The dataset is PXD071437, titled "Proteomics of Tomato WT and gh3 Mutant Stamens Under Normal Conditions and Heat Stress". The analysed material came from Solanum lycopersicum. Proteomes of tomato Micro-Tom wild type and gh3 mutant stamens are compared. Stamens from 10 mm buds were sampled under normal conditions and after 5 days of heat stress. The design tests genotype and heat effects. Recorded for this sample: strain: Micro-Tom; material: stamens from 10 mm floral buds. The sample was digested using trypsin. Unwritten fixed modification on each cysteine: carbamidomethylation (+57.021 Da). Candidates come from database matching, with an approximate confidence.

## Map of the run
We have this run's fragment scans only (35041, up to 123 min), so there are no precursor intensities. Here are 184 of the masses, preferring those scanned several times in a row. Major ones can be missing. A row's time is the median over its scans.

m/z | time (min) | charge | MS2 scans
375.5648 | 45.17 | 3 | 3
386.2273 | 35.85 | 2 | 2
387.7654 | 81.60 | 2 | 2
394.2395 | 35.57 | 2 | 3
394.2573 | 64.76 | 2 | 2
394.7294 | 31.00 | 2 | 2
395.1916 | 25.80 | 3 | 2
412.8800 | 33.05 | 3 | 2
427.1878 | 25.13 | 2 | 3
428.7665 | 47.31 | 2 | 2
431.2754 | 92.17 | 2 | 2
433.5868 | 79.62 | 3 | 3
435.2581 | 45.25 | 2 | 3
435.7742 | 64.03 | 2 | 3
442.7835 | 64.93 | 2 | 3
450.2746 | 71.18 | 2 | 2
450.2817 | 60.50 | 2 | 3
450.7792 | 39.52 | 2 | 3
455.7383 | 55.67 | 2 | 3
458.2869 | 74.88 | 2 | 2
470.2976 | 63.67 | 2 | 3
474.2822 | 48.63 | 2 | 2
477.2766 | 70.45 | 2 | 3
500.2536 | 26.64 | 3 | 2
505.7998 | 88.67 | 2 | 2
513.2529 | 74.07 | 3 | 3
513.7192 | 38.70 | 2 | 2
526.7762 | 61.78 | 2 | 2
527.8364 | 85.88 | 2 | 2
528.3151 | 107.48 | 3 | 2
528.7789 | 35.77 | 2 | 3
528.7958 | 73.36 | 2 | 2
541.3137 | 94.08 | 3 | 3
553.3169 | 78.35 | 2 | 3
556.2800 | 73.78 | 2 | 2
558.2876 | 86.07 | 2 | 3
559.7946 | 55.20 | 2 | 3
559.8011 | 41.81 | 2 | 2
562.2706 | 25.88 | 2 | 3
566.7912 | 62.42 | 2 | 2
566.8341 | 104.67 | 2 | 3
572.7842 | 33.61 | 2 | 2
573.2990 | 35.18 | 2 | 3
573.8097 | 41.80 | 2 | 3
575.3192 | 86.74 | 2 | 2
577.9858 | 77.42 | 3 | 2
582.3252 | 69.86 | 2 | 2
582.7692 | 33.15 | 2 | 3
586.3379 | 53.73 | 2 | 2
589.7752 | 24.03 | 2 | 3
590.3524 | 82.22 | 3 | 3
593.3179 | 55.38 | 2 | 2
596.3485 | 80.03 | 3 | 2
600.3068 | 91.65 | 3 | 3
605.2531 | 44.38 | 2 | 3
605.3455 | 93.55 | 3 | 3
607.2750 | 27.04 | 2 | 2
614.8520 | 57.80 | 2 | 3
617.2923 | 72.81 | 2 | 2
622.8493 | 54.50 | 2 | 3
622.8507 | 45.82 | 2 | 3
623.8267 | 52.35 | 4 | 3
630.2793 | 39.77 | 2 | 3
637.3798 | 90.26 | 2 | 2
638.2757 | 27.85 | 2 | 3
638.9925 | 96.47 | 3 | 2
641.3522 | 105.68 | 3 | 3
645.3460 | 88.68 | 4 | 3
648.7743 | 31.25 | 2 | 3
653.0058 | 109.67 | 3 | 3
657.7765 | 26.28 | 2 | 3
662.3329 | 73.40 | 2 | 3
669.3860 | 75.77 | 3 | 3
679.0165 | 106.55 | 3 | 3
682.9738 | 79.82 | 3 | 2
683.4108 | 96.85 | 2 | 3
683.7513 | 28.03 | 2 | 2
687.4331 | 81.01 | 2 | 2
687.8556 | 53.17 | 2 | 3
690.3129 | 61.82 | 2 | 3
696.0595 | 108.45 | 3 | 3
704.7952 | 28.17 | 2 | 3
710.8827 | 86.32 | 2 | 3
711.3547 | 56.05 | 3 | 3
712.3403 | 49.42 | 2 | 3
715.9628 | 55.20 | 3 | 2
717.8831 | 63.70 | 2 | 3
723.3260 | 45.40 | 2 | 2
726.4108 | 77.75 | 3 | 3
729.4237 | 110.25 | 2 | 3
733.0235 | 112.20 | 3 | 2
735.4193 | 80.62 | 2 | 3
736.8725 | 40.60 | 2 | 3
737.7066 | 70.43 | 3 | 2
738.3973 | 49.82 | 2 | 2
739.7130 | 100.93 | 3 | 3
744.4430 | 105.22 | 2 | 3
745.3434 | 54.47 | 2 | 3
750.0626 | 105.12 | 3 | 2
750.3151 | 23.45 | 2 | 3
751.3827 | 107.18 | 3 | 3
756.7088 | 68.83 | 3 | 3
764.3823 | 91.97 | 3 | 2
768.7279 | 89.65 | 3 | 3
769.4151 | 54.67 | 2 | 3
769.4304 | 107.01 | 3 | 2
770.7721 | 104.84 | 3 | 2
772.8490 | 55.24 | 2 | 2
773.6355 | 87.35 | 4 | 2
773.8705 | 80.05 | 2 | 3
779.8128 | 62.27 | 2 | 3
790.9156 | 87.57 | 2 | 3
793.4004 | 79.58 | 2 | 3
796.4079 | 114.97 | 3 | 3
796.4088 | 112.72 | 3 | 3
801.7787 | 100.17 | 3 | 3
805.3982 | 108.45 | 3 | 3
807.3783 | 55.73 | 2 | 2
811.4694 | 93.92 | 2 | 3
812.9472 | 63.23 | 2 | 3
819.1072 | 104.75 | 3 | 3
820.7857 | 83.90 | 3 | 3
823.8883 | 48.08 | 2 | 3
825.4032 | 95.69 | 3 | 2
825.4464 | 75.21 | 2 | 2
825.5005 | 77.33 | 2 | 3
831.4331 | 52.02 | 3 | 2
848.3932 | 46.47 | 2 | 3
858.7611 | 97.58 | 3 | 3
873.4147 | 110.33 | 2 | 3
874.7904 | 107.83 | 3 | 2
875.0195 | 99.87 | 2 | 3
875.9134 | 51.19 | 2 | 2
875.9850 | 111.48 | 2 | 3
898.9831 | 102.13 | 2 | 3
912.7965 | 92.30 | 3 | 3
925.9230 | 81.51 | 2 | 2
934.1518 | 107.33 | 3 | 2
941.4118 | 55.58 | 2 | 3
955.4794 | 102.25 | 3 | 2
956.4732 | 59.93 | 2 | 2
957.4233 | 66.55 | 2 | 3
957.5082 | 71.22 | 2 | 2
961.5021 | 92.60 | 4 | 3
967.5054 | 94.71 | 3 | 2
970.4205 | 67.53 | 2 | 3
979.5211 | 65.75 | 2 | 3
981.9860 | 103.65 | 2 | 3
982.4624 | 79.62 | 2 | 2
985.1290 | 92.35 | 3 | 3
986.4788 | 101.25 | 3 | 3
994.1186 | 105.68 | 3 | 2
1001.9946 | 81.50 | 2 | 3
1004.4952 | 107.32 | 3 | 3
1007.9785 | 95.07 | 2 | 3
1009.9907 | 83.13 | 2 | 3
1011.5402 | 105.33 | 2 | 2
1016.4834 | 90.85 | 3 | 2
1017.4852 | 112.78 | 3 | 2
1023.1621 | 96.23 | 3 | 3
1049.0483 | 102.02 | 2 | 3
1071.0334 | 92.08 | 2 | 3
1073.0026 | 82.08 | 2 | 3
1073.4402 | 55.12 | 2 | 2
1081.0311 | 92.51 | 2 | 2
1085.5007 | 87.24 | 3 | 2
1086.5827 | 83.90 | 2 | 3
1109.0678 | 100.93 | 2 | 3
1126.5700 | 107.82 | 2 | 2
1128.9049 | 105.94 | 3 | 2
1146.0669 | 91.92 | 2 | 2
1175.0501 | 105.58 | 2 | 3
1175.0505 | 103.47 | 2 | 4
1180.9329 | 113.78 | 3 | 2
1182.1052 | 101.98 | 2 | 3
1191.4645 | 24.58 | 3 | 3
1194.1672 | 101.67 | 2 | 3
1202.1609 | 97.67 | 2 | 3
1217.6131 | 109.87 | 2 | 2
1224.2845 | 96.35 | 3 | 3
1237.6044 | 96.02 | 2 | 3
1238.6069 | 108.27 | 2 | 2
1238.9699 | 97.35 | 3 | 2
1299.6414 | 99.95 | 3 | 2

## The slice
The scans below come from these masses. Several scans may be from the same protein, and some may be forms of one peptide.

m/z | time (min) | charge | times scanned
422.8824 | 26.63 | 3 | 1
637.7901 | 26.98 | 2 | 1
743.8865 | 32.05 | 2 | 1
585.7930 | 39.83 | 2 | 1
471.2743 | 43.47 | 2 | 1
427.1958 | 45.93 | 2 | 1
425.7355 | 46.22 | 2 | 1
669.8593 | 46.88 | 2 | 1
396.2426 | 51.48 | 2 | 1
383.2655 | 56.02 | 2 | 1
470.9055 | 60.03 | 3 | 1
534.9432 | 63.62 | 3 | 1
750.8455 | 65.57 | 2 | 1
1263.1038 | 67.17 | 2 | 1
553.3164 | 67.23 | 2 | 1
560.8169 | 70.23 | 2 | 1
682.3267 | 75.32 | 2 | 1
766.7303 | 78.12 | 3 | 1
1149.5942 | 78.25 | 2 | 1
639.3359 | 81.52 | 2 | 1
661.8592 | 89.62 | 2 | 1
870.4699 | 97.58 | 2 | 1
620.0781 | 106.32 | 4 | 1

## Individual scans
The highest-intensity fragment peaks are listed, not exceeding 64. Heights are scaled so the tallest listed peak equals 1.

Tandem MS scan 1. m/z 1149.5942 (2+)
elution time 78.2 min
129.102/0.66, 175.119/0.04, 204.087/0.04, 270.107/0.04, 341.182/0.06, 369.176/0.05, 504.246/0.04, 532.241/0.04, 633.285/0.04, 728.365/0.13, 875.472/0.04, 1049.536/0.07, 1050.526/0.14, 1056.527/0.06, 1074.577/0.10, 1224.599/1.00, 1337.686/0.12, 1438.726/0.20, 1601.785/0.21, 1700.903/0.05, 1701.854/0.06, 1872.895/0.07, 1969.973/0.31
Fragment annotation: 175.119 = y1 | 1056.527 = y9 | 1224.599 = y11 | 1337.686 = y12 | 1438.726 = y13 | 1601.785 = y14 | 1872.895 = y17 | 1969.973 = y18 | 1049.536 = y19 2+ | 1074.577 = b10 | 270.107 = int PGD | 369.176 = int PGDV | 532.241 = int PGDVY | 633.285 = int PGDVYT
Assignment: SLKPGDVYTIPAGSAFYLENR
Confidence: probable, 90%
Other contenders: none
From: Cupin type-1 domain-containing protein (LOC101267490, A0A3Q7FJD7)

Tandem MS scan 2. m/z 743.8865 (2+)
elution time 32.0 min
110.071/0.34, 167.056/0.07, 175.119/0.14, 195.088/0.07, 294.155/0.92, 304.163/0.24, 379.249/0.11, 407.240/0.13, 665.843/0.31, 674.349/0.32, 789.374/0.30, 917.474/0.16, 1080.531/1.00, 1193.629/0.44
Fragment annotation: 175.119 = y1 | 304.163 = y2 | 674.349 = y5 | 789.374 = y6 | 917.474 = y7 | 1080.531 = y8 | 1193.629 = y9 | 665.843 = y10 2+ | 294.155 = b3 | 407.240 = b4 | 379.249 = a4 | 195.088 = int GH | 110.071 = imm H
Assignment: VGHIYKDQLEER
Confidence: secure, 99%
Other contenders: none
From: Cupin type-1 domain-containing protein (LOC101267490, A0A3Q7FJD7)

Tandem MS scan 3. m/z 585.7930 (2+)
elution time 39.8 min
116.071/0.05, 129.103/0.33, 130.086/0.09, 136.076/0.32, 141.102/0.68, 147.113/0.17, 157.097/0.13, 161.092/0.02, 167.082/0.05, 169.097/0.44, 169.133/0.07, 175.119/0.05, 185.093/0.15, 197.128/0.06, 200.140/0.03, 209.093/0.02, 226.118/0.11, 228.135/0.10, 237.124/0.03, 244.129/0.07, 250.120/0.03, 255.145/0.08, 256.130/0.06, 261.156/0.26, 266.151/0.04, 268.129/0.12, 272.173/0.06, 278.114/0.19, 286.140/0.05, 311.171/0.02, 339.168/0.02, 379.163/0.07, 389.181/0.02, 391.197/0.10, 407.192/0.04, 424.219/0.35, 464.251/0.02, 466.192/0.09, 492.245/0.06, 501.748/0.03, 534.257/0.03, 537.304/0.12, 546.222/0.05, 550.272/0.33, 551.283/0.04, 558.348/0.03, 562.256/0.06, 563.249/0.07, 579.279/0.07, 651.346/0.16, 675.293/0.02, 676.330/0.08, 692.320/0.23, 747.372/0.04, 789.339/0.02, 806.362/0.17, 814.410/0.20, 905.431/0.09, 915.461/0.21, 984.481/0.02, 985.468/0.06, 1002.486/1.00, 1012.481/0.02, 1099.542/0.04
Fragment annotation: 147.113 = y1 | 261.156 = y2 | 424.219 = y3 | 537.304 = y4 | 651.346 = y5 | 814.410 = y6 | 915.461 = y7 | 1002.486 = y8 | 501.748 = y8 2+ | 1099.542 = y9 | 550.272 = y9 2+ | 169.097 = b2 | 256.130 = b3 | 747.372 = b7 | 129.103 = y1-H2O | 130.086 = y1-NH3 | 244.129 = y2-NH3 | 407.192 = y3-NH3 | 984.481 = y8-H2O | 985.468 = y8-NH3 | 339.168 = b4-H2O | 141.102 = a2 | 228.135 = a3 | 157.097 = int PS-CO | 167.082 = int PS-H2O | 185.093 = int PS | 250.120 = int YN-CO | 268.129 = int PST-H2O | 278.114 = int YN | 286.140 = int PST | 379.163 = int TYN | 391.197 = int YNI | 466.192 = int STYN | 492.245 = int TYNI | 563.249 = int PSTYN | 676.330 = int PSTYNI | 136.076 = imm Y
Assignment: APSTYNIYNK
Confidence: secure, 99%
Other contenders: none
From: Cupin type-1 domain-containing protein (LOC101267490, A0A3Q7FJD7)

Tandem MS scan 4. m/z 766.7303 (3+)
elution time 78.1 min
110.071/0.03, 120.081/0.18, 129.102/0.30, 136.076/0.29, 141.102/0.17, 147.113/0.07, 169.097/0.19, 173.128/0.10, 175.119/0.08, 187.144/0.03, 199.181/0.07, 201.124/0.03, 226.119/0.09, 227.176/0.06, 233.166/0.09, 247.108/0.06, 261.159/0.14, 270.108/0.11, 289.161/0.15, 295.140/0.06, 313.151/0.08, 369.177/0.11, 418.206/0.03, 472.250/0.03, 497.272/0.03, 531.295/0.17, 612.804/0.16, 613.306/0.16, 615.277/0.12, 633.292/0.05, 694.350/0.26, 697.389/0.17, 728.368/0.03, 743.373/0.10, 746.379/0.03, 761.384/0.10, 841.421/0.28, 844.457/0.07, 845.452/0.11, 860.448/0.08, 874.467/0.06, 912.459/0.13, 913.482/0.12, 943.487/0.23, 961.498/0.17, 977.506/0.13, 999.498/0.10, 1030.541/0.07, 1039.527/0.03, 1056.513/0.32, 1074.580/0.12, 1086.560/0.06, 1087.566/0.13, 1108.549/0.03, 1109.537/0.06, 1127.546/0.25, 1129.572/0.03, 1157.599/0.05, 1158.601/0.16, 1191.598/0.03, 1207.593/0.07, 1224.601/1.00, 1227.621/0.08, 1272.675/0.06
Same neutral mass as scan 1, at another charge and at about the same time. Shared peaks include that scan's b10, y1, y9 and y11.
Fragment annotation: 175.119 = y1 | 289.161 = y2 | 418.206 = y3 | 531.295 = y4 | 694.350 = y5 | 841.421 = y6 | 912.459 = y7 | 999.498 = y8 | 1056.513 = y9 | 1127.546 = y10 | 1224.601 = y11 | 612.804 = y11 2+ | 201.124 = b2 | 697.389 = b7 | 860.448 = b8 | 961.498 = b9 | 1074.580 = b10 | 1109.537 = y10-H2O | 943.487 = b9-H2O | 472.250 = b9-H2O 2+ | 173.128 = a2 | 141.102 = int PA-CO | 169.097 = int PA | 226.119 = int PAG | 270.108 = int PGD | 313.151 = int PAGS | 369.177 = int PGDV | 633.292 = int PGDVYT | 120.081 = imm F | 136.076 = imm Y | 613.306 = y11 2+ isotope
Assignment: SLKPGDVYTIPAGSAFYLENR
Confidence: secure, 99%
Other contenders: none
From: Cupin type-1 domain-containing protein (LOC101267490, A0A3Q7FJD7)

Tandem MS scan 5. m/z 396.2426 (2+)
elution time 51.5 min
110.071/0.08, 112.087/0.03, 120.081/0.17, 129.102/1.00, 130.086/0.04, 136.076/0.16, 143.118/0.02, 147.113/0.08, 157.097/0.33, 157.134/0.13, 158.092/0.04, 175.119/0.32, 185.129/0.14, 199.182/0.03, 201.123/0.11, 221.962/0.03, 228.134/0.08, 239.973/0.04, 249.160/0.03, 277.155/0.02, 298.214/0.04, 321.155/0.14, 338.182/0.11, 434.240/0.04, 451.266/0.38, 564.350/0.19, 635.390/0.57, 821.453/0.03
Fragment annotation: 175.119 = y1 | 338.182 = y2 | 451.266 = y3 | 564.350 = y4 | 635.390 = y5 | 157.097 = b2 | 228.134 = b3 | 158.092 = y1-NH3 | 321.155 = y2-NH3 | 434.240 = y3-NH3 | 129.102 = a2 | 157.134 = int AI-CO | 185.129 = int AI | 249.160 = int LY-CO | 277.155 = int LY | 298.214 = int AIL | 112.087 = imm R-NH3 | 136.076 = imm Y
Assignment: GVAILYR
Confidence: secure, 99%
Other contenders: none
From: Cell-wall invertase (A0A3Q7INX2)

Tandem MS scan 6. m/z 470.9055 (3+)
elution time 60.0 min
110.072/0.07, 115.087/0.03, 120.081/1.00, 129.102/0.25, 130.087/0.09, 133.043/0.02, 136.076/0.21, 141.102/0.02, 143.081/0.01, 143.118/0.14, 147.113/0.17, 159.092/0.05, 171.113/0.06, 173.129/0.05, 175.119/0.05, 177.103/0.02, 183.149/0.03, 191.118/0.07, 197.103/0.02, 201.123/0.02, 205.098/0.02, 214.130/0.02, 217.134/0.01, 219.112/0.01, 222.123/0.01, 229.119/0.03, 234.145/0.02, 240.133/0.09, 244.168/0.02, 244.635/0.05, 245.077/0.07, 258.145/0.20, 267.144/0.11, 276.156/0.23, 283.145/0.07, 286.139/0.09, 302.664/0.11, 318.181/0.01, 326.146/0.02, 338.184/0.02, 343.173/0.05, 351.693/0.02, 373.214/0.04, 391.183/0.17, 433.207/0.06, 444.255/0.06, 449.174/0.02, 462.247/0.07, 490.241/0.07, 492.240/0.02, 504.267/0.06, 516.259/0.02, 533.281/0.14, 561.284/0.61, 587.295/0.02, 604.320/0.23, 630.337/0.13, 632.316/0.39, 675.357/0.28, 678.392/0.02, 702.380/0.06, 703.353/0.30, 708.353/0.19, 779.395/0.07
Fragment annotation: 147.113 = y1 | 276.156 = y2 | 391.183 = y3 | 504.267 = y4 | 708.353 = y6 | 779.395 = y7 | 214.130 = b2 | 343.173 = b3 | 490.241 = b4 | 561.284 = b5 | 632.316 = b6 | 703.353 = b7 | 129.102 = y1-H2O | 130.087 = y1-NH3 | 258.145 = y2-H2O | 197.103 = b2-NH3 | 326.146 = b3-NH3 | 462.247 = a4 | 533.281 = a5 | 604.320 = a6 | 675.357 = a7 | 115.087 = int AA-CO | 143.081 = int AA | 143.118 = int GI-CO | 171.113 = int GI | 177.103 = int FG-CO | 191.118 = int FA-CO | 201.123 = int ID-CO | 205.098 = int FG | 219.112 = int FA | 229.119 = int ID | 245.077 = int DE | 286.139 = int GID | 318.181 = int FGI | 433.207 = int FGID | 120.081 = imm F
Assignment: GREFAAAFGIDEK
Confidence: secure, 99%
Other contenders: none
From: Cupin type-1 domain-containing protein (LOC101267490, A0A3Q7FJD7)

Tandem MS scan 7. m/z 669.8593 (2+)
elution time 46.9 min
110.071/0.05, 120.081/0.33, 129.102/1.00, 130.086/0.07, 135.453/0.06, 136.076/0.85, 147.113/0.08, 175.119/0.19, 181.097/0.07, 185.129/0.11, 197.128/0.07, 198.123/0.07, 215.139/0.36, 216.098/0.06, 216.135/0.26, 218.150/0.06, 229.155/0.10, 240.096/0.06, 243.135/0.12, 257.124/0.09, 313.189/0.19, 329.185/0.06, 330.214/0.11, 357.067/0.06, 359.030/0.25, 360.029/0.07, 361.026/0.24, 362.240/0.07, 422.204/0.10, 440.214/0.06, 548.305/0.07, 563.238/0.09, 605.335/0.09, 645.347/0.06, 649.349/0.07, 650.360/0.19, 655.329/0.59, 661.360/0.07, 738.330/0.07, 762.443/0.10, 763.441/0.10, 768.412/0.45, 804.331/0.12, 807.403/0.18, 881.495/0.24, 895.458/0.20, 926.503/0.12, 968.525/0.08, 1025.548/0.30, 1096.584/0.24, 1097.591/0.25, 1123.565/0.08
Fragment annotation: 175.119 = y1 | 655.329 = y6 | 768.412 = y7 | 881.495 = y8 | 968.525 = y9 | 1025.548 = y10 | 1096.584 = y11 | 605.335 = y12 2+ | 243.135 = b2 | 440.214 = b5-H2O | 215.139 = a2 | 216.098 = int AGS | 257.124 = int AQG | 110.071 = imm H | 1097.591 = y11 isotope
Assignment: ELAGSLISAQGHR
Confidence: secure, 99%
Other contenders: none
From: 6,7-dimethyl-8-ribityllumazine synthase (LOC101259864, A0A3Q7HLY1)

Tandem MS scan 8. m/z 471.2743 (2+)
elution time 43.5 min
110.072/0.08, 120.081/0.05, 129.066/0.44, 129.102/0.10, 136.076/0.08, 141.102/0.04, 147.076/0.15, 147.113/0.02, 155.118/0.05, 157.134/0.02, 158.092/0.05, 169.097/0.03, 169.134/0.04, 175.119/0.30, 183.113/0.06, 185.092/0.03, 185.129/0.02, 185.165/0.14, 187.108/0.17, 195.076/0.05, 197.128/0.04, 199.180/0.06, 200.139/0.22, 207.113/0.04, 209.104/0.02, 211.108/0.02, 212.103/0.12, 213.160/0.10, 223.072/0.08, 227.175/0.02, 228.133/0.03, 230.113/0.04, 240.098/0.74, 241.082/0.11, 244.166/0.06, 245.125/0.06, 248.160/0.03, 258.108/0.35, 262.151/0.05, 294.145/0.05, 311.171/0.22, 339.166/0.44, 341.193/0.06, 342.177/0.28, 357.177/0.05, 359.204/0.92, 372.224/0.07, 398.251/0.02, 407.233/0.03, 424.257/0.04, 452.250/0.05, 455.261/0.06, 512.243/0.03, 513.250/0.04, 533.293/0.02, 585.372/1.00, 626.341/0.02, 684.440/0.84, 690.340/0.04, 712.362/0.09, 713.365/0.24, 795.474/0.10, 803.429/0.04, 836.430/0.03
Fragment annotation: 175.119 = y1 | 262.151 = y2 | 359.204 = y3 | 585.372 = y5 | 684.440 = y6 | 258.108 = b2 | 357.177 = b3 | 158.092 = y1-NH3 | 245.125 = y2-NH3 | 341.193 = y3-H2O | 342.177 = y3-NH3 | 455.261 = y4-NH3 | 228.133 = y4-NH3 2+ | 795.474 = y7-NH3 | 240.098 = b2-H2O | 241.082 = b2-NH3 | 339.166 = b3-H2O | 452.250 = b4-H2O | 230.113 = a2 | 185.092 = int PS | 185.165 = int VI-CO | 199.180 = int IL-CO | 213.160 = int VI | 227.175 = int IL
Assignment: EQVILPSR
Confidence: secure, 99%
Other contenders: none
From: Cupin type-1 domain-containing protein (LOC101267490, A0A3Q7FJD7)

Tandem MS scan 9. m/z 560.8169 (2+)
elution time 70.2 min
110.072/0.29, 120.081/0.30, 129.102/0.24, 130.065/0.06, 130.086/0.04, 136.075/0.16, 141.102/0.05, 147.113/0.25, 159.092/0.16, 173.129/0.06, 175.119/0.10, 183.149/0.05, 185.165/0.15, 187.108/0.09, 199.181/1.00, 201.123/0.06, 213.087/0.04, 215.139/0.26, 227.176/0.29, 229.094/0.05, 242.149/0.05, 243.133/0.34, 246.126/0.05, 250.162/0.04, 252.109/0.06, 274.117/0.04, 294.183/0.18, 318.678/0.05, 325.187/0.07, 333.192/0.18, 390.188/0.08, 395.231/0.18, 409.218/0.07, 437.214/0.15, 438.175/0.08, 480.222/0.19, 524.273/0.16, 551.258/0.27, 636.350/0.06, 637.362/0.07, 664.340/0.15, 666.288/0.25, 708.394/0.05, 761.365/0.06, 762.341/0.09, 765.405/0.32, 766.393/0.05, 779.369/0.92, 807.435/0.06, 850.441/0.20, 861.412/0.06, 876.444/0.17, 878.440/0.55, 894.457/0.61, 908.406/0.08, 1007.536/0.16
Fragment annotation: 147.113 = y1 | 294.183 = y2 | 395.231 = y3 | 524.273 = y4 | 637.362 = y5 | 708.394 = y6 | 765.405 = y7 | 894.457 = y8 | 1007.536 = y9 | 227.176 = b2 | 129.102 = y1-H2O | 130.086 = y1-NH3 | 876.444 = y8-H2O | 199.181 = a2 | 242.149 = int GAL | 120.081 = imm F
Assignment: LLEGALETFK
Confidence: secure, 99%
Other contenders: none
From: a variant or close relative of 6,7-dimethyl-8-ribityllumazine synthase (LOC101259864, A0A3Q7HLY1)

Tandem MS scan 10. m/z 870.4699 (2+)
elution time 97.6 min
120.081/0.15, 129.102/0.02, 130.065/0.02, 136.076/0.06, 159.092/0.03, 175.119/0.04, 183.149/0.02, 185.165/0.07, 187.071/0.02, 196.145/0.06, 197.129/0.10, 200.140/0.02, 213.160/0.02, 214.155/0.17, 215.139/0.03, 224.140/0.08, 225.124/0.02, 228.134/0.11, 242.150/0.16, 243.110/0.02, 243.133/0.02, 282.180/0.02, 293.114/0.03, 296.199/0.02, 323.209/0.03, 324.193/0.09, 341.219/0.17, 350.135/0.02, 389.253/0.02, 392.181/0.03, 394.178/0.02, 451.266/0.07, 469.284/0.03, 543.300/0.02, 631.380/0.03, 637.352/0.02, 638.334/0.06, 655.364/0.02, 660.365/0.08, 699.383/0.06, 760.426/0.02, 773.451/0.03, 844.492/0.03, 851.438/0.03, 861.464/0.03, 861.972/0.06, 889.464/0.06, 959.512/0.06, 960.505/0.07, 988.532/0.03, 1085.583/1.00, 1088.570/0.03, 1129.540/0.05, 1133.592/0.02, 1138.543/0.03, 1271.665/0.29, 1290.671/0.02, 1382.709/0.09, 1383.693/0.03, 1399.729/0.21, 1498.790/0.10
Fragment annotation: 175.119 = y1 | 389.253 = y3 | 631.380 = y5 | 760.426 = y6 | 889.464 = y7 | 988.532 = y8 | 1085.583 = y9 | 543.300 = y9 2+ | 1271.665 = y10 | 1399.729 = y11 | 1498.790 = y12 | 242.150 = b2 | 341.219 = b3 | 469.284 = b4 | 655.364 = b5 | 1382.709 = y11-NH3 | 224.140 = b2-H2O | 225.124 = b2-NH3 | 323.209 = b3-H2O | 324.193 = b3-NH3 | 451.266 = b4-H2O | 637.352 = b5-H2O | 638.334 = b5-NH3 | 214.155 = a2 | 861.464 = prec-H2O 2+ | 185.165 = int LV-CO | 197.129 = int PV | 200.140 = int VQ-CO | 213.160 = int LV | 215.139 = int TL | 228.134 = int VQ | 243.133 = int EL | 159.092 = imm W | 861.972 = prec-H2O 2+ isotope
Assignment: QLVQWPVEELETLR
Confidence: secure, 99%
Other contenders: none
From: Cell-wall invertase (A0A3Q7INX2)

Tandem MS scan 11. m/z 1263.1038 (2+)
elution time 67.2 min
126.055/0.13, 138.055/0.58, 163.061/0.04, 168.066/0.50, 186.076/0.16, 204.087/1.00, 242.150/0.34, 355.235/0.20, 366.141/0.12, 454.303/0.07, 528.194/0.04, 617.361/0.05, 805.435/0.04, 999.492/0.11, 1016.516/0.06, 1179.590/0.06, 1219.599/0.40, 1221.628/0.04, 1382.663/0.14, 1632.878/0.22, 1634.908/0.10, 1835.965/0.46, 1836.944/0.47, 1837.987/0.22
Fragment annotation: 805.435 = y8 | 1016.516 = y10 | 1179.590 = y11 | 242.150 = b2 | 355.235 = b3 | 454.303 = b4 | 617.361 = b5 | 999.492 = y10-NH3 | 138.055 = HexNAc fragment | 168.066 = HexNAc-2H2O | 186.076 = HexNAc-H2O | 204.087 = HexNAc | 366.141 = HexHexNAc | 528.194 = Hex2HexNAc | 1632.878 = Y0 | 1835.965 = Y1
Assignment: IQIVYPN[Glycan:HexNAc2Hex3]GTLAMNAK
Confidence: probable, 90%
Other contenders: none
From: Cupin type-1 domain-containing protein (LOC101267490, A0A3Q7FJD7)

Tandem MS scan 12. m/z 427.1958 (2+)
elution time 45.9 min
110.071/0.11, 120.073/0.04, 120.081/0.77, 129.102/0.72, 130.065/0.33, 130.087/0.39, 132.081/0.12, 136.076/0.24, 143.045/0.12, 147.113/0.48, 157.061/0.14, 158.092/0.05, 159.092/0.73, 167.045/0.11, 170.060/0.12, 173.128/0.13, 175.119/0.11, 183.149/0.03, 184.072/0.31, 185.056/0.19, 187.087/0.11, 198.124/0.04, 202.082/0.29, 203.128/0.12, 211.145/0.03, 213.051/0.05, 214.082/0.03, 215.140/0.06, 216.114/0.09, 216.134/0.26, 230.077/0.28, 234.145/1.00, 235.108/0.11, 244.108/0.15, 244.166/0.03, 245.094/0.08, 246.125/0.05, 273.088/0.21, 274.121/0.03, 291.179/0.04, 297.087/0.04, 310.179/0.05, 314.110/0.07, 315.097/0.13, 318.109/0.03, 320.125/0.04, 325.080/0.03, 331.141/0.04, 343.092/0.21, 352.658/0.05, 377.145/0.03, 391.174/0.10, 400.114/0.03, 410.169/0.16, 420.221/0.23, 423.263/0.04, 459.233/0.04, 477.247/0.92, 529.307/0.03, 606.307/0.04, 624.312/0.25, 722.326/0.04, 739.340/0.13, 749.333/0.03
Fragment annotation: 147.113 = y1 | 234.145 = y2 | 420.221 = y3 | 477.247 = y4 | 624.312 = y5 | 739.340 = y6 | 230.077 = b2 | 377.145 = b3 | 129.102 = y1-H2O | 130.087 = y1-NH3 | 216.134 = y2-H2O | 459.233 = y4-H2O | 606.307 = y5-H2O | 213.051 = b2-NH3 | 202.082 = a2 | 216.114 = int GW-CO | 244.108 = int GW | 246.125 = int WS-CO | 274.121 = int WS | 320.125 = int DFG | 331.141 = int GWS | 391.174 = int FGW | 120.081 = imm F | 159.092 = imm W
Assignment: NDFGWSK
Confidence: secure, 99%
Other contenders: none
From: Cupin type-1 domain-containing protein (LOC101267490, A0A3Q7FJD7)

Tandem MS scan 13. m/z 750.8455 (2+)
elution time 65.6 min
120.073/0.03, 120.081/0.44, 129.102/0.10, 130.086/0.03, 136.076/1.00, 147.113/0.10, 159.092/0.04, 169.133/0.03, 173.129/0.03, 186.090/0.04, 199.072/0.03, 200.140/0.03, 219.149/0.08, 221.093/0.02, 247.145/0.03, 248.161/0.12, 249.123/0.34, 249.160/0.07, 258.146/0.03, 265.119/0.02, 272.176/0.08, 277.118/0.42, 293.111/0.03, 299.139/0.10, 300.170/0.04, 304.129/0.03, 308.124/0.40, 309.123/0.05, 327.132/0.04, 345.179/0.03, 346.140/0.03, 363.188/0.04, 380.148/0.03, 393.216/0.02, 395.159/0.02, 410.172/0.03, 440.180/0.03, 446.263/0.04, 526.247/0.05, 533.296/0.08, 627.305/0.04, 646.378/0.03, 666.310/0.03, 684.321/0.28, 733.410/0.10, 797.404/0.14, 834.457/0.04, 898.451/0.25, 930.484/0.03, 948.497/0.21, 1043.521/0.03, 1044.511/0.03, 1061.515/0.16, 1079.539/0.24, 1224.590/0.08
Fragment annotation: 147.113 = y1 | 248.161 = y2 | 363.188 = y3 | 526.247 = y4 | 684.321 = y6 | 797.404 = y7 | 898.451 = y8 | 1061.515 = y9 | 277.118 = b2 | 440.180 = b3 | 129.102 = y1-H2O | 130.086 = y1-NH3 | 345.179 = y3-H2O | 666.310 = y6-H2O | 249.123 = a2 | 265.119 = int YT | 293.111 = int EY | 299.139 = int YY-CO | 327.132 = int YY | 380.148 = int TYD | 120.081 = imm F | 136.076 = imm Y
Assignment: FEYYTIGTYDTK
Confidence: secure, 99%
Other contenders: none
From: Cell-wall invertase (A0A3Q7INX2)
Another precursor seems to contribute: SGYIMNTSISGLEK/2 at m/z 750.37, with 308.124 = b3 | 446.263 = y4 | 533.296 = y5 | 646.378 = y6 | 733.410 = y7 | 834.457 = y8 | 948.497 = y9 | 1079.539 = y10 | 1224.590 = b12

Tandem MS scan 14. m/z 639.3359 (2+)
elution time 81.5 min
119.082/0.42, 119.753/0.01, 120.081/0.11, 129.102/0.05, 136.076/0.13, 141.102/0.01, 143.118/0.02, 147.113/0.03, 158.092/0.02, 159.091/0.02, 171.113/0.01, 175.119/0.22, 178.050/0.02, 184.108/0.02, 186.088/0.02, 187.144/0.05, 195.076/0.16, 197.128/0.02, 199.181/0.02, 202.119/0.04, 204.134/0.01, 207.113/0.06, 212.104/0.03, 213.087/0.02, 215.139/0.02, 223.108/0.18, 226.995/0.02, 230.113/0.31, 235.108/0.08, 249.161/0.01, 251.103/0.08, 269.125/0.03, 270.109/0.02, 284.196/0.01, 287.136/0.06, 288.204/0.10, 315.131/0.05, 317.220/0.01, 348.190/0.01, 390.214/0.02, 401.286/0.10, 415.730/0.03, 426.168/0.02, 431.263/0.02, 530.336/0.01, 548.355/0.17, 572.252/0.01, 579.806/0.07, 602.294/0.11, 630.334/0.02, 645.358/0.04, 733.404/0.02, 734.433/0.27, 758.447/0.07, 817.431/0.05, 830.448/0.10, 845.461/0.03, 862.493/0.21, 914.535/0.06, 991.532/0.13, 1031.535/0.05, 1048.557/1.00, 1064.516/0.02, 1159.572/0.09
Fragment annotation: 175.119 = y1 | 288.204 = y2 | 401.286 = y3 | 548.355 = y4 | 734.433 = y5 | 862.493 = y6 | 991.532 = y7 | 1048.557 = y8 | 230.113 = b2 | 287.136 = b3 | 158.092 = y1-NH3 | 845.461 = y6-NH3 | 1031.535 = y8-NH3 | 579.806 = y9-H2O 2+ | 212.104 = b2-H2O | 213.087 = b2-NH3 | 269.125 = b3-H2O | 270.109 = b3-NH3 | 202.119 = a2 | 630.334 = prec-H2O 2+ | 186.088 = int QG | 315.131 = int QGE | 120.081 = imm F | 159.091 = imm W
Assignment: TQGEQWFLLR
Confidence: secure, 99%
Other contenders: none
From: Cupin type-1 domain-containing protein (LOC101267490, A0A3Q7FJD7)

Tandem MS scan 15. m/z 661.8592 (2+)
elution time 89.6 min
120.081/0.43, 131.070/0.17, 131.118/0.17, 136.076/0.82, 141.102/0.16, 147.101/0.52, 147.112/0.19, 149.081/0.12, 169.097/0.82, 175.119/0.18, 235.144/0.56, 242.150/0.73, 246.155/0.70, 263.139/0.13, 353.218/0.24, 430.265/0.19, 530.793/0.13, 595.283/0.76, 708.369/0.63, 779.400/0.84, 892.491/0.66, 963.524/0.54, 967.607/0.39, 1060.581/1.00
Fragment annotation: 175.119 = y1 | 246.155 = y2 | 595.283 = y5 | 708.369 = y6 | 779.400 = y7 | 892.491 = y8 | 963.524 = y9 | 1060.581 = y10 | 530.793 = y10 2+ | 263.139 = b2 | 235.144 = a2 | 141.102 = int PA-CO | 169.097 = int PA | 353.218 = int PALA | 120.081 = imm F | 136.076 = imm Y
Assignment: VYPALALFSDAR
Confidence: secure, 99%
Other contenders: none
From: Cell-wall invertase (A0A3Q7INX2)

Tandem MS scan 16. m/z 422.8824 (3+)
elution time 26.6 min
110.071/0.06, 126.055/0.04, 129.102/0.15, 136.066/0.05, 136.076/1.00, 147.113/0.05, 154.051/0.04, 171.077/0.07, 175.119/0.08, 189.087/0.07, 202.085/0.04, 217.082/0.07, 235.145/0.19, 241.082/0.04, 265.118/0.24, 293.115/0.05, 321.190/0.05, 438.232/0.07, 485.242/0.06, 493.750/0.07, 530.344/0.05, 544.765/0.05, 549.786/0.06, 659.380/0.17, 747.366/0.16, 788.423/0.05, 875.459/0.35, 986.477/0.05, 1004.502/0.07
Fragment annotation: 147.113 = y1 | 530.344 = y4 | 659.380 = y5 | 788.423 = y6 | 875.459 = y7 | 438.232 = y7 2+ | 1004.502 = y8 | 129.102 = y1-H2O | 321.190 = y5-H2O 2+ | 493.750 = y8-H2O 2+ | 235.145 = a2 | 189.087 = int ES-CO | 217.082 = int ES | 265.118 = int YE-CO | 293.115 = int YE | 136.076 = imm Y
Assignment: VYESEENLRK
Confidence: secure, 99%
Other contenders: none
From: Large ribosomal subunit protein mL46 (LOC101266363, A0A3Q7I5Y0)

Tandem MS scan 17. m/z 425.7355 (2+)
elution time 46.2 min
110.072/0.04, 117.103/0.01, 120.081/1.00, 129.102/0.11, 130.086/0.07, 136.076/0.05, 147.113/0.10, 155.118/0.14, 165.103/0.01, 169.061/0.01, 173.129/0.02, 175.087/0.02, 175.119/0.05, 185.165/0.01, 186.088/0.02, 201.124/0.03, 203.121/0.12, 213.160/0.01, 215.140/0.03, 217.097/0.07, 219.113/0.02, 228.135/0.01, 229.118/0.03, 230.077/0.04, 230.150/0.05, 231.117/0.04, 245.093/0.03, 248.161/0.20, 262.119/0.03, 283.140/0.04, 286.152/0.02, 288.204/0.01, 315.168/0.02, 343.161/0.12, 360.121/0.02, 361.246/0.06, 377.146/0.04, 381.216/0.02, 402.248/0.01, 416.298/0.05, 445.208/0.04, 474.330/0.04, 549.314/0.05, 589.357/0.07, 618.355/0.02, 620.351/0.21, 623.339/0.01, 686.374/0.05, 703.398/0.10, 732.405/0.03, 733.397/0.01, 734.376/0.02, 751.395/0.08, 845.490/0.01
Fragment annotation: 147.113 = y1 | 248.161 = y2 | 361.246 = y3 | 474.330 = y4 | 589.357 = y5 | 703.398 = y6 | 262.119 = b2 | 377.146 = b3 | 129.102 = y1-H2O | 130.086 = y1-NH3 | 230.150 = y2-H2O | 686.374 = y6-NH3 | 245.093 = b2-NH3 | 360.121 = b3-NH3 | 201.124 = int DL-CO | 215.140 = int IT | 229.118 = int DL | 230.077 = int ND | 343.161 = int NDL | 120.081 = imm F
Assignment: FNDLITK
Confidence: secure, 99%
Other contenders: none
From: 6,7-dimethyl-8-ribityllumazine synthase (LOC101259864, A0A3Q7HLY1)

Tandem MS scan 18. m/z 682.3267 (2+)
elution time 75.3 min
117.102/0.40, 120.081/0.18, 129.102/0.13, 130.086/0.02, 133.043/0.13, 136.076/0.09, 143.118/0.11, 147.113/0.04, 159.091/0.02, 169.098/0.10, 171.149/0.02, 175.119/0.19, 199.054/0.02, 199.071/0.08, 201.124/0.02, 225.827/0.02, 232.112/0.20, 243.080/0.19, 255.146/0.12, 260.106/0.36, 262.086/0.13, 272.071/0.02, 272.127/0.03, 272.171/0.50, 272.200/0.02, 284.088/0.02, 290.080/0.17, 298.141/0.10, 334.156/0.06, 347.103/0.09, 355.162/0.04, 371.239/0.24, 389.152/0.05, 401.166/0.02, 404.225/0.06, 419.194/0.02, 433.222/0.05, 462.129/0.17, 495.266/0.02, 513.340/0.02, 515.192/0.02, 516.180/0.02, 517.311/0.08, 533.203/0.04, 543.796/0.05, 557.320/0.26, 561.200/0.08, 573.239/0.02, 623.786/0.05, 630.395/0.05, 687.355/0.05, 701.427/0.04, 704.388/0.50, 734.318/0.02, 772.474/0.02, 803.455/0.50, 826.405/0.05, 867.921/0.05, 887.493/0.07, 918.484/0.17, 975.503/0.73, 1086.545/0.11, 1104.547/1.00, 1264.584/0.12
Fragment annotation: 175.119 = y1 | 272.171 = y2 | 371.239 = y3 | 557.320 = y4 | 704.388 = y5 | 803.455 = y6 | 918.484 = y7 | 975.503 = y8 | 1104.547 = y9 | 1264.584 = y10 | 260.106 = b2 | 389.152 = b3 | 561.200 = b5 | 255.146 = y2-NH3 | 687.355 = y5-NH3 | 1086.545 = y9-H2O | 623.786 = y10-H2O 2+ | 232.112 = a2 | 533.203 = a5 | 262.086 = int CE-CO | 272.071 = int CE-H2O | 290.080 = int CE | 334.156 = int FW | 347.103 = int CEG | 401.166 = int EGDV | 419.194 = int GDVF | 433.222 = int VFW | 462.129 = int CEGD | 120.081 = imm F | 133.043 = imm C(cam) | 159.091 = imm W
Assignment: VCEGDVFWVPR
Confidence: secure, 99%
Other contenders: none
From: Cupin type-1 domain-containing protein (LOC101267490, A0A3Q7FJD7)

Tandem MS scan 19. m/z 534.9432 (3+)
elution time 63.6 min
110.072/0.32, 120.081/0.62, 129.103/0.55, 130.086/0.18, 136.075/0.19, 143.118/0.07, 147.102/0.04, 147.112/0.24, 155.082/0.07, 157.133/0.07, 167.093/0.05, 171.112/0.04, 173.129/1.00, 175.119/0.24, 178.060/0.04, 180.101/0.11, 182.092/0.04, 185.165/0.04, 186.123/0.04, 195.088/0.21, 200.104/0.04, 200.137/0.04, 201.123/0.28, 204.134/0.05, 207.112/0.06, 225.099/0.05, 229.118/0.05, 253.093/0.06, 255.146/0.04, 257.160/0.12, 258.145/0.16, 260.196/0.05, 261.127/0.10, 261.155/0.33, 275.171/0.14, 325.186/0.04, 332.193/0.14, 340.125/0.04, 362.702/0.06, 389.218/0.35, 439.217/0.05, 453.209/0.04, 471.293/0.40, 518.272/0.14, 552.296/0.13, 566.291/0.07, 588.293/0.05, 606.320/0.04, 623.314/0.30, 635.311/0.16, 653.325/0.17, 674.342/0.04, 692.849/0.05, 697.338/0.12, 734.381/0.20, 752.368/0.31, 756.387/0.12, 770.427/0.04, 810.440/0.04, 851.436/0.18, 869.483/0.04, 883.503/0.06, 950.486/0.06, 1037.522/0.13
Fragment annotation: 147.112 = y1 | 204.134 = y2 | 261.155 = y3 | 332.193 = y4 | 389.218 = y5 | 623.314 = y7 | 950.486 = y10 | 1037.522 = y11 | 201.123 = b2 | 566.291 = b5 | 653.325 = b6 | 129.103 = y1-H2O | 130.086 = y1-NH3 | 186.123 = y2-H2O | 692.849 = y14-H2O 2+ | 635.311 = b6-H2O | 734.381 = b7-H2O | 173.129 = a2 | 225.099 = int HS | 229.118 = int ID | 253.093 = int DH | 340.125 = int DHS | 453.209 = int IDHS | 110.072 = imm H | 120.081 = imm F
Assignment: SLIDHSVVESFGAGGK
Confidence: secure, 99%
Other contenders: none
From: Cell-wall invertase (A0A3Q7INX2)

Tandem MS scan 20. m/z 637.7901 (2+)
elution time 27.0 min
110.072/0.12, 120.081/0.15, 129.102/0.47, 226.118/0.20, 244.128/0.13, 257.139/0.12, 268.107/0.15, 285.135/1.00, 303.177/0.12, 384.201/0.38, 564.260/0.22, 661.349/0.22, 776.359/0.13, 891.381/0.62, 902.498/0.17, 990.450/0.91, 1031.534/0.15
Fragment annotation: 303.177 = y2 | 776.359 = y6 | 891.381 = y7 | 990.450 = y8 | 564.260 = y9 2+ | 285.135 = b2 | 384.201 = b3 | 257.139 = a2 | 110.072 = imm H | 120.081 = imm F
Assignment: FHVDQESEQR
Confidence: secure, 99%
Other contenders: none
From: Cupin type-1 domain-containing protein (LOC101267490, A0A3Q7FJD7)

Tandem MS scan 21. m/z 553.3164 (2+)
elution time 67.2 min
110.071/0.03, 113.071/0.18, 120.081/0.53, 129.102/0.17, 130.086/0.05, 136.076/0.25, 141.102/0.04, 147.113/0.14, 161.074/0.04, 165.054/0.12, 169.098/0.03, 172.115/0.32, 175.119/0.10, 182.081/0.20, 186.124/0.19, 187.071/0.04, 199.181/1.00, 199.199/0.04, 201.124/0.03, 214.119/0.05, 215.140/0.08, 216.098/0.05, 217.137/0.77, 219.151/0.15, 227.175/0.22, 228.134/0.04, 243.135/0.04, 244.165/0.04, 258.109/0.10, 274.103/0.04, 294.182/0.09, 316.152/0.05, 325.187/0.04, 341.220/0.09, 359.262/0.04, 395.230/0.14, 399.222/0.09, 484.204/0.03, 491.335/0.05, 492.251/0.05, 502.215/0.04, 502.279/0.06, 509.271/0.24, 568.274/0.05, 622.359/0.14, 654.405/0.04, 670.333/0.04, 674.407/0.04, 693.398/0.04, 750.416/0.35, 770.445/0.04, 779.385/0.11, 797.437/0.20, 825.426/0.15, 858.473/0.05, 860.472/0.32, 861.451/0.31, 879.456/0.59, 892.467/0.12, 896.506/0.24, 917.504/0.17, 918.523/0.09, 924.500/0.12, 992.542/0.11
Fragment annotation: 147.113 = y1 | 294.182 = y2 | 395.230 = y3 | 509.271 = y4 | 622.359 = y5 | 693.398 = y6 | 750.416 = y7 | 879.456 = y8 | 992.542 = y9 | 227.175 = b2 | 129.102 = y1-H2O | 130.086 = y1-NH3 | 492.251 = y4-NH3 | 861.451 = y8-H2O | 199.181 = a2 | 187.071 = int EG | 215.140 = int LE-CO | 216.098 = int NT | 228.134 = int LN | 243.135 = int LE | 258.109 = int EGA | 120.081 = imm F
Assignment: LLEGALNTFK
Confidence: secure, 99%
Other contenders: none
From: 6,7-dimethyl-8-ribityllumazine synthase (LOC101259864, A0A3Q7HLY1)

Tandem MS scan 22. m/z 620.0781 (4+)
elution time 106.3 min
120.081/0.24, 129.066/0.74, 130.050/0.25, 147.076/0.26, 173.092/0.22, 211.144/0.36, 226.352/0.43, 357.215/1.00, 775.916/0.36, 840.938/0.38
Fragment annotation: 147.076 = y1 | 357.215 = y3 | 775.916 = y13 2+ | 129.066 = b2 | 130.050 = y1-NH3 | 173.092 = int TA | 211.144 = int PL | 120.081 = imm F
Assignment: GAEAALTAIEMASLFEHHLKPLQ
Confidence: uncertain, 60%
Other contenders: something unlisted [uncertain, 40%]
From: 6,7-dimethyl-8-ribityllumazine synthase (LOC101259864, A0A3Q7HLY1), if the peptide is right

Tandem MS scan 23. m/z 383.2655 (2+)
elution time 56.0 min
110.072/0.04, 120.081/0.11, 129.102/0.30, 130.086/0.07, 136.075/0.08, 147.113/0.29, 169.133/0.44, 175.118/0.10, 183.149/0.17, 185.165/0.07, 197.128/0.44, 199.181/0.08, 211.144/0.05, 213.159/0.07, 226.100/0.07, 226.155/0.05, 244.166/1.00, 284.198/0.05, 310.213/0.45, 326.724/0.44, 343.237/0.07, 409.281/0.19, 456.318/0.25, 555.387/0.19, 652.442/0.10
Fragment annotation: 147.113 = y1 | 244.166 = y2 | 343.237 = y3 | 456.318 = y4 | 555.387 = y5 | 652.442 = y6 | 326.724 = y6 2+ | 211.144 = b2 | 310.213 = b3 | 129.102 = y1-H2O | 130.086 = y1-NH3 | 226.155 = y2-H2O | 183.149 = a2 | 169.133 = int PV-CO | 185.165 = int VI-CO | 197.128 = int PV | 213.159 = int VI | 409.281 = int PVIV
Assignment: LPVIVPK
Confidence: secure, 99%
Other contenders: none
From: Large ribosomal subunit protein mL46 (LOC101266363, A0A3Q7I5Y0)

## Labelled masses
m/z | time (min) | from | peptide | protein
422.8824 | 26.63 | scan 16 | VYESEENLRK | Large ribosomal subunit protein mL46 (A0A3Q7I5Y0)
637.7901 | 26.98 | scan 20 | FHVDQESEQR | Cupin type-1 domain-containing protein (A0A3Q7FJD7)
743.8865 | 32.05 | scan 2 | VGHIYKDQLEER | Cupin type-1 domain-containing protein (A0A3Q7FJD7)
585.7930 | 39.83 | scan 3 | APSTYNIYNK | Cupin type-1 domain-containing protein (A0A3Q7FJD7)
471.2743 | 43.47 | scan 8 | EQVILPSR | Cupin type-1 domain-containing protein (A0A3Q7FJD7)
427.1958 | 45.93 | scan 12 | NDFGWSK | Cupin type-1 domain-containing protein (A0A3Q7FJD7)
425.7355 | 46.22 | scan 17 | FNDLITK | 6,7-dimethyl-8-ribityllumazine synthase (A0A3Q7HLY1)
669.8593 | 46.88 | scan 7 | ELAGSLISAQGHR | 6,7-dimethyl-8-ribityllumazine synthase (A0A3Q7HLY1)
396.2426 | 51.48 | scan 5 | GVAILYR | Cell-wall invertase (A0A3Q7INX2)
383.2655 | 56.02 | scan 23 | LPVIVPK | Large ribosomal subunit protein mL46 (A0A3Q7I5Y0)
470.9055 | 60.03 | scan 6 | GREFAAAFGIDEK | Cupin type-1 domain-containing protein (A0A3Q7FJD7)
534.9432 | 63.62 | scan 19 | SLIDHSVVESFGAGGK | Cell-wall invertase (A0A3Q7INX2)
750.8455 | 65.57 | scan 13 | FEYYTIGTYDTK | Cell-wall invertase (A0A3Q7INX2)
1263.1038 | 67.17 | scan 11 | IQIVYPN[Glycan:HexNAc2Hex3]GTLAMNAK | Cupin type-1 domain-containing protein (A0A3Q7FJD7)
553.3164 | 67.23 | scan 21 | LLEGALNTFK | 6,7-dimethyl-8-ribityllumazine synthase (A0A3Q7HLY1)
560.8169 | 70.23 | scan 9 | LLEGALETFK | a variant or close relative of 6,7-dimethyl-8-ribityllumazine synthase (A0A3Q7HLY1)
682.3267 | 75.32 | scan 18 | VCEGDVFWVPR | Cupin type-1 domain-containing protein (A0A3Q7FJD7)
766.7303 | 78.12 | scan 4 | SLKPGDVYTIPAGSAFYLENR | Cupin type-1 domain-containing protein (A0A3Q7FJD7)
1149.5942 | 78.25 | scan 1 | SLKPGDVYTIPAGSAFYLENR | Cupin type-1 domain-containing protein (A0A3Q7FJD7)
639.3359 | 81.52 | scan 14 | TQGEQWFLLR | Cupin type-1 domain-containing protein (A0A3Q7FJD7)
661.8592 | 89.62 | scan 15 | VYPALALFSDAR | Cell-wall invertase (A0A3Q7INX2)
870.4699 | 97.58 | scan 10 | QLVQWPVEELETLR | Cell-wall invertase (A0A3Q7INX2)
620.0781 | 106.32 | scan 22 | GAEAALTAIEMASLFEHHLKPLQ (uncertain) | 6,7-dimethyl-8-ribityllumazine synthase (A0A3Q7HLY1), if the peptide is right

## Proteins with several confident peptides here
- Scans 1, 2, 3, 4, 6, 8, 11, 12, 14, 18 and 20: 10 peptides of Cupin type-1 domain-containing protein (LOC101267490, A0A3Q7FJD7). These scans cover residues 30-49, 112-144, 284-293, 299-305, 354-379, 422-434 and 445-452 of its 460 residues.
- Scans 5, 10, 13, 15 and 19: 5 peptides of Cell-wall invertase (A0A3Q7INX2). These scans cover residues 145-151, 212-223, 300-313, 452-467 and 474-485 of its 511 residues.
- Scans 7, 9, 17 and 21: 4 peptides of 6,7-dimethyl-8-ribityllumazine synthase (LOC101259864, A0A3Q7HLY1) or of its close relatives. Scan 22 may belong here too.
- Scans 16 and 23: 2 peptides of Large ribosomal subunit protein mL46 (LOC101266363, A0A3Q7I5Y0). These scans cover residues 35-41 and 132-141 of its 229 residues.